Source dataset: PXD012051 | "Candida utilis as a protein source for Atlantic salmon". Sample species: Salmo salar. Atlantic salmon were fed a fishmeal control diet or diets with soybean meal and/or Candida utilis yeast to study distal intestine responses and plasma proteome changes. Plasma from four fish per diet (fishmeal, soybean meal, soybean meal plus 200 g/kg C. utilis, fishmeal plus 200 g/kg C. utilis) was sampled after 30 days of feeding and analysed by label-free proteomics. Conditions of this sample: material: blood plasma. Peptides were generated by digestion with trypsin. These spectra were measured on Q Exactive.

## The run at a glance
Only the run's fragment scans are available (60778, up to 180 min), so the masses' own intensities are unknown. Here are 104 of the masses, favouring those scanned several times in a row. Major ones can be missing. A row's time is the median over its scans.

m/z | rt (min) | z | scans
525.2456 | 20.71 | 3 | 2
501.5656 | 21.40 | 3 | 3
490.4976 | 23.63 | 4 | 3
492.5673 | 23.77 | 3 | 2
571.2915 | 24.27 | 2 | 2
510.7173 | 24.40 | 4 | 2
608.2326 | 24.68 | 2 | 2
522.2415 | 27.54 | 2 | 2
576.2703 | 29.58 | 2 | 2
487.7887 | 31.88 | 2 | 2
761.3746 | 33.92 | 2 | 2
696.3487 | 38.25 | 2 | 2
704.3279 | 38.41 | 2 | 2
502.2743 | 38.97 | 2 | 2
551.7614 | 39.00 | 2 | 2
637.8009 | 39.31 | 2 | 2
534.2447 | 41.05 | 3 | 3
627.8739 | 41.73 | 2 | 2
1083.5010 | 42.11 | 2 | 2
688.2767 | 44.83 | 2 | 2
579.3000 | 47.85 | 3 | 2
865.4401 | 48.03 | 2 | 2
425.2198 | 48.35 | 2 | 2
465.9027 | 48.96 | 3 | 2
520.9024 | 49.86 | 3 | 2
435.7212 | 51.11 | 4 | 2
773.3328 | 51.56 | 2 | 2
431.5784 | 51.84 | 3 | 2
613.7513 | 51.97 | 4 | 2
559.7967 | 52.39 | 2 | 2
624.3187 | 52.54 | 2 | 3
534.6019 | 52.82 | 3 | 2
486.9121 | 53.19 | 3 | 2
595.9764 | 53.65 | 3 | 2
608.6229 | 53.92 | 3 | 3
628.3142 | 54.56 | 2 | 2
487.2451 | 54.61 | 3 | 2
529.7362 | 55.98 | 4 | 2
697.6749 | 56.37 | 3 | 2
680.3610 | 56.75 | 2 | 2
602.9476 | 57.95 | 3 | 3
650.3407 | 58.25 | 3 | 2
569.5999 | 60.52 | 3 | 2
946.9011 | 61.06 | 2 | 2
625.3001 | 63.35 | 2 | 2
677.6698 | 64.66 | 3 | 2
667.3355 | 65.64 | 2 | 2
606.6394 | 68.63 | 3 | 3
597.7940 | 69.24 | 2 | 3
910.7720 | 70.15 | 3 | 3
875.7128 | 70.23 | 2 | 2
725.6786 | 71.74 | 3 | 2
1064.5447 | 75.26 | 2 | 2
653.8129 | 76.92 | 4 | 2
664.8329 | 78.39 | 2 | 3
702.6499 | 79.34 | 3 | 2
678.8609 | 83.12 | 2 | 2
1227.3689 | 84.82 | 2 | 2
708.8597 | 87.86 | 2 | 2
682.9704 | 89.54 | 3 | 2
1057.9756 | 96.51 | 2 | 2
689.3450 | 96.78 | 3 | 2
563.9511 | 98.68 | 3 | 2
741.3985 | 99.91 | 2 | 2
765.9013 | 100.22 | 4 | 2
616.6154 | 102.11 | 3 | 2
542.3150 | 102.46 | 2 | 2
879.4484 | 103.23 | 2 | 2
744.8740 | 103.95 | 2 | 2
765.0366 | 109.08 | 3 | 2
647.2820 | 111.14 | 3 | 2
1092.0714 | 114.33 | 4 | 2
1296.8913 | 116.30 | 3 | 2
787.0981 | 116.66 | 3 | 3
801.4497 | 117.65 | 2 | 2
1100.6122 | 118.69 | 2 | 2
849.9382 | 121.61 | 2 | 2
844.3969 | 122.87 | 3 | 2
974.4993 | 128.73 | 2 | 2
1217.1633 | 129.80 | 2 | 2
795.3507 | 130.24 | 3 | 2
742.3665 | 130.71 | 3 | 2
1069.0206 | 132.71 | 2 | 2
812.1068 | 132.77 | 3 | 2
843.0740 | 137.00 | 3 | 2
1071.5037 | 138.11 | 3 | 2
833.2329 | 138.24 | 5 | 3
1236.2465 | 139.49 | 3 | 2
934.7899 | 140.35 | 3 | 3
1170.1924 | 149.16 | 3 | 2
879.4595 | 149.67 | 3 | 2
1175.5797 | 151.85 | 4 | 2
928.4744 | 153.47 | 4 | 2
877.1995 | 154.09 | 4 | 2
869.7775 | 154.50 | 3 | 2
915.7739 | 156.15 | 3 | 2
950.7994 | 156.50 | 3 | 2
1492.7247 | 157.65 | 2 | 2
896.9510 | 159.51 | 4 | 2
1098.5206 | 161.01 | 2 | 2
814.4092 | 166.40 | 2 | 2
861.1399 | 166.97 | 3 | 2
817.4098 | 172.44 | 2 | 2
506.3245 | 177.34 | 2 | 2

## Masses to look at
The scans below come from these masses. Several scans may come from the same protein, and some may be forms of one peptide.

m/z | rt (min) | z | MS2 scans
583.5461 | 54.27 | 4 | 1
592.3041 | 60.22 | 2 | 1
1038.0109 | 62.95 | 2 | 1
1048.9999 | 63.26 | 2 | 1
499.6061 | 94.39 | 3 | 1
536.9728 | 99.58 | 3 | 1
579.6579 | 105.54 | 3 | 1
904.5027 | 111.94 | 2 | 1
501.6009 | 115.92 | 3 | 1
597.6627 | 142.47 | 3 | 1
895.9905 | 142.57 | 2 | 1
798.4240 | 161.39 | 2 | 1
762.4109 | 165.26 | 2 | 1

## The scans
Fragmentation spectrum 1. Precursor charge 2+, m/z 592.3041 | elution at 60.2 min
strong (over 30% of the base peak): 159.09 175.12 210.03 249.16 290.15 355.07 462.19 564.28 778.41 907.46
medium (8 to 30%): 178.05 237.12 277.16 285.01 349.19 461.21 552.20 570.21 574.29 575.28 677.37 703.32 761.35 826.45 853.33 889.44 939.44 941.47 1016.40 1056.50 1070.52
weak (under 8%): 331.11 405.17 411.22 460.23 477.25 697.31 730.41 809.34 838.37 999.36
Top hit: LYETISQAMK
P(correct): 99%
Protein: Apolipoprotein A-I isoform X1 (LOC100136573, A0A1S3NQ06)
Ions assigned:
ion	m/z
y3	349.19
y4	477.25
y5	564.28
y6	677.37
y7	778.41
y8	907.46
y9	1070.52
b2	277.16
y4-17	460.23
a2	249.16

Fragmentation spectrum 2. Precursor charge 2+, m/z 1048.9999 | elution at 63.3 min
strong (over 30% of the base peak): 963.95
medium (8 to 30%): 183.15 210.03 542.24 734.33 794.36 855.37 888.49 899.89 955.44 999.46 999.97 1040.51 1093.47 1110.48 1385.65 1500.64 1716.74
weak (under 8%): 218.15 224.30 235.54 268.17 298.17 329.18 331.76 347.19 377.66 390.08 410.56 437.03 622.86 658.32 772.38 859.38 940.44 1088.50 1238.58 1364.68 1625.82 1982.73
Top hit: VAPLSEDFKGQMGPAAEEAK plus a sodium ion in place of a proton (+21.982 Da), site not determined
P(correct): 90%
Protein: Apolipoprotein A-I isoform X1 (LOC100136573, A0A1S3NQ06)
Ions assigned:
ion	m/z
y2	218.15
y3	347.19
y8	794.36
y11	1110.48
y12	1238.58
y13	1385.65
y16	1716.74
y18^2	963.95
y19^2	999.46
b3	268.17
y3-18	329.18
y11-17	1093.47
y18-17^2	955.44
PLS internal	298.17
PLSED internal	542.24
y19^2 iso1	999.97

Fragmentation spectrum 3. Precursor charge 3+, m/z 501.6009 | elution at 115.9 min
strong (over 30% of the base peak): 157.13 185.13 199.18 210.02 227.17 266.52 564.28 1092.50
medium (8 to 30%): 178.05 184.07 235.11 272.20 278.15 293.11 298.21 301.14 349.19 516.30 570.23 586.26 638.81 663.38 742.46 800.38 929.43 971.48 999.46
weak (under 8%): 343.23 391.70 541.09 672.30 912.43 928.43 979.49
Top hit: LLALYETISQAMK and a sodium ion in place of a proton (+21.982 Da), position not fixed by the fragments
P(correct): 90%
Protein: Apolipoprotein A-I isoform X1 (LOC100136573, A0A1S3NQ06)
Ions assigned:
ion	m/z
y2	278.15
y3	349.19
y5	564.28
y8	929.43
y9	1092.50
y11^2	638.81
b2	227.17
b3	298.21
a2	199.18

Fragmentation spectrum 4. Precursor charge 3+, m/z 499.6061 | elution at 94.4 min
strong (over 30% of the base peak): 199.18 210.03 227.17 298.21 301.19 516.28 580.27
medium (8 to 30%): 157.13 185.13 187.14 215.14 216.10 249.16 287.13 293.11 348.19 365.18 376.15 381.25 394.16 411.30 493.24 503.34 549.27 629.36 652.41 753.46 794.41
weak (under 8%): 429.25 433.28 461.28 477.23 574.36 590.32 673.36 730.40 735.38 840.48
Top hit: LLALYETISQAM[Oxidation]K
P(correct): 99%
Protein: Apolipoprotein A-I isoform X1 (LOC100136573, A0A1S3NQ06)
Ions assigned:
ion	m/z
y3	365.18
y4	493.24
y5	580.27
y7	794.41
b2	227.17
b3	298.21
b4	411.30
b5	574.36
y3-64	301.19
y4-64	429.25
y5-64	516.28
y6-64	629.36
a2	199.18
SQA internal	287.13
ALY internal	348.19
YET-18 internal	376.15
YET internal	394.16
LALY internal	461.28
ALYE internal	477.23

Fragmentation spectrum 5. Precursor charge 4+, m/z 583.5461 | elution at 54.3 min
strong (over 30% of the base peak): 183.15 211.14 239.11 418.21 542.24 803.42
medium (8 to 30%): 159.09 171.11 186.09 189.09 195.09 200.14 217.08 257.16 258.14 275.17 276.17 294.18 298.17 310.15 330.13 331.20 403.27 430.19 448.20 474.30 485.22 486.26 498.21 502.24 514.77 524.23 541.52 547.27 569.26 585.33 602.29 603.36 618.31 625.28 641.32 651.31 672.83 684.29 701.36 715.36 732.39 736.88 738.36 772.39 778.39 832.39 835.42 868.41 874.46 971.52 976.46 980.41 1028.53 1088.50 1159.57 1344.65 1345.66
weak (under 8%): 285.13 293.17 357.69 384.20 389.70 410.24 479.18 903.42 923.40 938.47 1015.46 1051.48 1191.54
Top hit: VAPLSEDFKGQMGPAAEEAKQK
P(correct): 99%
Protein: Apolipoprotein A-I isoform X1 (LOC100136573, A0A1S3NQ06)
Ions assigned:
ion	m/z
y2	275.17
y3	403.27
y4	474.30
y6	732.39
y7	803.42
y8	874.46
y9	971.52
y9^2	486.26
y10	1028.53
y10^2	514.77
y11	1159.57
y13	1344.65
y13^2	672.83
y14^2	736.88
b2	171.11
y2-18	257.16
y2-17	258.14
y5-18	585.33
y5-18^2	293.17
y6-17	715.36
y6-18^2	357.69
PLS internal	298.17
AEE internal	330.13
SEDF internal	479.18
PLSED internal	542.24
PAAEEA internal	569.26
y13 iso1	1345.66
Probably mixed in: THASSEAWVHFYPSK [z=3] - b2 239.11, b3 310.15, y3 331.20, b7 684.29, y6 778.39

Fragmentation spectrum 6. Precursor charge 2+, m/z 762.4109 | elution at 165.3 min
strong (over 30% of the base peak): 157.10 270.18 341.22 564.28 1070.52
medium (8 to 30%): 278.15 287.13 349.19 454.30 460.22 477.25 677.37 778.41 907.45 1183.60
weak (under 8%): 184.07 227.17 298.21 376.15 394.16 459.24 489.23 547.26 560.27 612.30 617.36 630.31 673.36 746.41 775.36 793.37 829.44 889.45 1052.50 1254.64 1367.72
Against scan 3, this peptide measures about 21.03 Da heavier. The peaks in common include scan 3's y2, y3 and y5.
Top hit: [Carbamyl]-LLALYETISQAMK
P(correct): 90%
Protein: Apolipoprotein A-I isoform X1 (LOC100136573, A0A1S3NQ06)
Ions assigned:
ion	m/z
y2	278.15
y3	349.19
y4	477.25
y5	564.28
y6	677.37
y7	778.41
y8	907.45
y9	1070.52
y10	1183.60
y11	1254.64
y12	1367.72
b1	157.10
b2	270.18
b3	341.22
b4	454.30
b5	617.36
b6	746.41
y4-18	459.24
y4-17	460.22
y5-17	547.26
y8-18	889.45
y9-18	1052.50
b7-18	829.44
SQA internal	287.13
LAL internal	298.21
YET-18 internal	376.15
YET internal	394.16

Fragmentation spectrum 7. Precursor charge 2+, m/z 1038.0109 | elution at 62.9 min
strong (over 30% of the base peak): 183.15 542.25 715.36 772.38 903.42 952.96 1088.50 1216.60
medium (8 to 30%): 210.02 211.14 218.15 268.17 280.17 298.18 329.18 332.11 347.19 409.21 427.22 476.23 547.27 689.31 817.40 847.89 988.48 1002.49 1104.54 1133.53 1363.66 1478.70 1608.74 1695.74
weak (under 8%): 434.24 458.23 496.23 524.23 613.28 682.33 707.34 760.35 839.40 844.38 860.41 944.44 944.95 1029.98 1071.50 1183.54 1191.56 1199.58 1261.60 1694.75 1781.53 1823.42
Relative to scan 2, the neutral mass is about 21.98 Da lighter. Shared peaks include that scan's b3, y2 and y3. Moved by the same mass: scan 2's y8 to 772.38, y11 to 1088.50, y12 to 1216.60, y13 to 1363.66, y16 to 1694.75.
Top hit: VAPLSEDFKGQMGPAAEEAK
P(correct): 99%
Protein: Apolipoprotein A-I isoform X1 (LOC100136573, A0A1S3NQ06)
Ions assigned:
ion	m/z
y2	218.15
y3	347.19
y4	476.23
y5	547.27
y7	715.36
y8	772.38
y9	903.42
y11	1088.50
y12	1216.60
y13	1363.66
y14	1478.70
y16	1694.75
y16^2	847.89
y18^2	952.96
y19^2	988.48
b3	268.17
y3-18	329.18
y4-18	458.23
y12-17	1199.58
y18-17^2	944.44
PL-28 internal	183.15
PL internal	211.14
PLS-18 internal	280.17
PLS internal	298.18
SED internal	332.11
PLSE internal	427.22
PLSED internal	542.25
PLSEDF internal	689.31

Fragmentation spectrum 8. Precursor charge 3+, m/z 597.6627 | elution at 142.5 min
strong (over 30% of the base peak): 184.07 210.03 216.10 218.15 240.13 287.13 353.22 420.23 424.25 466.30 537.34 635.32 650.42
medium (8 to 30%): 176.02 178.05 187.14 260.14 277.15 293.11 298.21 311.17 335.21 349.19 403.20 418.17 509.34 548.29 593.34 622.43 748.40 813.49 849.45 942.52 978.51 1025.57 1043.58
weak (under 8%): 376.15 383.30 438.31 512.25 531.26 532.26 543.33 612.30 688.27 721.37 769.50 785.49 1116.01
Top hit: [Gln->pyro-Glu]-QKLLALYETISQAMKA
P(correct): 99%
Protein: Apolipoprotein A-I isoform X1 (LOC100136573, A0A1S3NQ06)
Ions assigned:
ion	m/z
y2	218.15
y3	349.19
y4	420.23
y5	548.29
y6	635.32
y7	748.40
y8	849.45
b2	240.13
b3	353.22
b4	466.30
b5	537.34
b6	650.42
b7	813.49
b9	1043.58
y4-17	403.20
y5-17	531.26
b3-18	335.21
b9-18	1025.57
a4	438.31
a5	509.34
a6	622.43
a7	785.49
SQ internal	216.10
MK internal	260.14
LY internal	277.15
SQA internal	287.13
YE internal	293.11
LLA internal	298.21
SQAM internal	418.17

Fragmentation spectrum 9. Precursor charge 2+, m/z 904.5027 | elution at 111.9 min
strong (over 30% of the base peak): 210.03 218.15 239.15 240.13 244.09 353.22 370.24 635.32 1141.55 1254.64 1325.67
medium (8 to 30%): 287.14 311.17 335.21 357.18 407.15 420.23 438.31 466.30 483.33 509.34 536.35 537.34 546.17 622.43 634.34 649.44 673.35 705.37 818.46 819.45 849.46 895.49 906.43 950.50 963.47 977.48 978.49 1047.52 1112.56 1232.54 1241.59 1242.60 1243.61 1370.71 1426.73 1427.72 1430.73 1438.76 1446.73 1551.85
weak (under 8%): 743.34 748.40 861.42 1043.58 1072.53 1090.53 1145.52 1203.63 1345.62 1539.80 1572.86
Against scan 8, this peptide measures about 17.02 Da heavier. Shared peaks include scan 8's y2, y4, y6, y7 and y8. Moved by the same mass: that scan's b3 to 370.24, b4 to 483.33.
Top hit: QKLLALYETISQAMKA
P(correct): 99%
Protein: Apolipoprotein A-I isoform X1 (LOC100136573, A0A1S3NQ06)
Ions assigned:
ion	m/z
y2	218.15
y4	420.23
y6	635.32
y7	748.40
y8	849.46
y9	978.49
y10	1141.55
y11	1254.64
y12	1325.67
y13	1438.76
y14	1551.85
b3	370.24
b4	483.33
b2-18	239.15
b2-17	240.13
b3-17	353.22
b4-17	466.30
b5-18	536.35
b5-17	537.34
b6-18	649.44
b9-17	1043.58
b14-18	1572.86
prec-18^2	895.49
SQA internal	287.14

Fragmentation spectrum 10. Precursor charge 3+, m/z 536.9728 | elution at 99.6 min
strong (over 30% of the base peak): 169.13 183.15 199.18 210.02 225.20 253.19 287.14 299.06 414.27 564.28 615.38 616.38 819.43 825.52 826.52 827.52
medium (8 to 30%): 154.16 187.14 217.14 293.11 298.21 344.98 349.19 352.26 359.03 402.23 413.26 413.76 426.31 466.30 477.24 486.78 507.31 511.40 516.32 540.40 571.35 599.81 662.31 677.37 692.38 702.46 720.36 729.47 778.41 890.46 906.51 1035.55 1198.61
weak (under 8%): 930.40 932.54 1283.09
Compared with scan 1, this peptide measures about 425.30 Da heavier. The peaks in common include that scan's y3, y4, y5, y6 and y7. Shifted by that mass: scan 1's b2 to 702.46 (b6 here).
Top hit: KLLALYETISQAMK
P(correct): 99%
Protein: Apolipoprotein A-I isoform X1 (LOC100136573, A0A1S3NQ06)
Ions assigned:
ion	m/z
y3	349.19
y4	477.24
y5	564.28
y6	677.37
y7	778.41
b4	426.31
b6	702.46
b8	932.54
b3-18^2	169.13

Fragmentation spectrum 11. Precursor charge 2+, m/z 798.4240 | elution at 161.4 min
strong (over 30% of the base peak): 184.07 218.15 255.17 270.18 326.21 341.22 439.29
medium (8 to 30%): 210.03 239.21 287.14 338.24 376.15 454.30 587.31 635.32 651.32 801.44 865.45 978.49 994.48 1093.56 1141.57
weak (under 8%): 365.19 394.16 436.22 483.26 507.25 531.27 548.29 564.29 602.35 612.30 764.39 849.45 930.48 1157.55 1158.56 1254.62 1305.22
Top hit: [Formyl]-LLALYETISQAM[Oxidation]KA
P(correct): 90%
Protein: Apolipoprotein A-I isoform X1 (LOC100136573, A0A1S3NQ06)
Ions assigned:
ion	m/z
y2	218.15
y3	365.19
y4	436.22
y5	564.29
y6	651.32
y7	764.39
y8	865.45
y9	994.48
y10	1157.55
b2	255.17
b3	326.21
b4	439.29
b5	602.35
y6-64	587.31
y8-64	801.44
y10-64	1093.56
SQA internal	287.14
YET-18 internal	376.15
YET internal	394.16
LYET internal	507.25
y10 iso1	1158.56

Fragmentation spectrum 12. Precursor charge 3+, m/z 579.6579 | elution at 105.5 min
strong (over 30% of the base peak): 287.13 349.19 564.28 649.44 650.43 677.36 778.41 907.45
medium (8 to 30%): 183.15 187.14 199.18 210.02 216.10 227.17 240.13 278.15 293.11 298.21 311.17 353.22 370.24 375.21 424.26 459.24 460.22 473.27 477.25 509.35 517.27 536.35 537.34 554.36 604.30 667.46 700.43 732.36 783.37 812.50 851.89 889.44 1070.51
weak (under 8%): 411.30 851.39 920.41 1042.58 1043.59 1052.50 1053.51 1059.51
Compared with scan 9, the neutral mass is about 71.04 Da lighter. Shared peaks include scan 9's b3. Moved by the same mass: scan 9's y4 to 349.19 (y3 here), y6 to 564.28 (y5 here), y7 to 677.36 (y6 here), y8 to 778.41 (y7 here), y9 to 907.45 (y8 here).
Top hit: QKLLALYETISQAMK
P(correct): 99%
Protein: Apolipoprotein A-I isoform X1 (LOC100136573, A0A1S3NQ06)
Ions assigned:
ion	m/z
y2	278.15
y3	349.19
y4	477.25
y5	564.28
y6	677.36
y7	778.41
y8	907.45
y9	1070.51
b3	370.24
b5	554.36
b6	667.46
y4-18	459.24
y4-17	460.22
y8-18	889.44
y9-18	1052.50
b2-17	240.13
b3-17	353.22
b5-18	536.35
b5-17	537.34
b6-18	649.44
b7-18	812.50
LL-28 internal	199.18
SQ internal	216.10
LL internal	227.17
SQA internal	287.13
YE internal	293.11
LLA internal	298.21
LLAL internal	411.30
y9-18 iso1	1053.51

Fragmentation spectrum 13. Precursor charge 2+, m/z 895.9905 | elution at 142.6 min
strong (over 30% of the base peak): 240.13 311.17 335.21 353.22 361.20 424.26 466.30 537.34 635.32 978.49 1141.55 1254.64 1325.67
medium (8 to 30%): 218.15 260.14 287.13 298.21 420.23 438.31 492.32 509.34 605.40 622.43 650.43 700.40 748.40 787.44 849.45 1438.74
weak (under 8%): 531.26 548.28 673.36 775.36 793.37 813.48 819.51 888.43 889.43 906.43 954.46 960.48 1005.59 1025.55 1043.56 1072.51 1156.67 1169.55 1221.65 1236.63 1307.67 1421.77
Same neutral mass as scan 8, in a different charge state and at about the same time. The peaks in common include that scan's b6, b7, y2, y4, y5, y6, y7 and y8.
Top hit: [Gln->pyro-Glu]-QKLLALYETISQAMKA
P(correct): 99%
Protein: Apolipoprotein A-I isoform X1 (LOC100136573, A0A1S3NQ06)
Ions assigned:
ion	m/z
y2	218.15
y4	420.23
y5	548.28
y6	635.32
y7	748.40
y8	849.45
y9	978.49
y10	1141.55
y11	1254.64
y12	1325.67
b2	240.13
b3	353.22
b4	466.30
b5	537.34
b6	650.43
b7	813.48
b10	1156.67
y5-17	531.26
y9-18	960.48
y11-18	1236.63
y12-18	1307.67
b3-18	335.21
a4	438.31
a5	509.34
a6	622.43
MK internal	260.14
SQA internal	287.13
LLA internal	298.21

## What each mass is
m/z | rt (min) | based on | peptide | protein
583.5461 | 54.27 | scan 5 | VAPLSEDFKGQMGPAAEEAKQK | Apolipoprotein A-I isoform X1 (A0A1S3NQ06)
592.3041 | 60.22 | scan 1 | LYETISQAMK | Apolipoprotein A-I isoform X1 (A0A1S3NQ06)
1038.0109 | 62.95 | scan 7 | VAPLSEDFKGQMGPAAEEAK | Apolipoprotein A-I isoform X1 (A0A1S3NQ06)
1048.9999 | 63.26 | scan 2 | VAPLSEDFKGQMGPAAEEAK with a sodium ion in place of a proton (+21.982 Da); the site is not settled | Apolipoprotein A-I isoform X1 (A0A1S3NQ06)
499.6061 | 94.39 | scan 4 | LLALYETISQAM[Oxidation]K | Apolipoprotein A-I isoform X1 (A0A1S3NQ06)
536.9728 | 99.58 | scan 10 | KLLALYETISQAMK | Apolipoprotein A-I isoform X1 (A0A1S3NQ06)
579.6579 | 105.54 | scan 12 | QKLLALYETISQAMK | Apolipoprotein A-I isoform X1 (A0A1S3NQ06)
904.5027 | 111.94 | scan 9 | QKLLALYETISQAMKA | Apolipoprotein A-I isoform X1 (A0A1S3NQ06)
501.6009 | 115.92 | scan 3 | LLALYETISQAMK plus a sodium ion in place of a proton (+21.982 Da), site not determined | Apolipoprotein A-I isoform X1 (A0A1S3NQ06)
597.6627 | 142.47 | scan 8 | [Gln->pyro-Glu]-QKLLALYETISQAMKA | Apolipoprotein A-I isoform X1 (A0A1S3NQ06)
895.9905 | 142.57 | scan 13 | [Gln->pyro-Glu]-QKLLALYETISQAMKA | Apolipoprotein A-I isoform X1 (A0A1S3NQ06)
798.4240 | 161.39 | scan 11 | [Formyl]-LLALYETISQAM[Oxidation]KA | Apolipoprotein A-I isoform X1 (A0A1S3NQ06)
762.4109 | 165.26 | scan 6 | [Carbamyl]-LLALYETISQAMK | Apolipoprotein A-I isoform X1 (A0A1S3NQ06)

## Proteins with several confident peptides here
- Scans 1, 2, 3, 4, 5, 6, 7, 8, 9, 10, 11, 12 and 13: 8 peptides of Apolipoprotein A-I isoform X1 (LOC100136573, A0A1S3NQ06). These scans cover residues 227-262 of its 262 residues.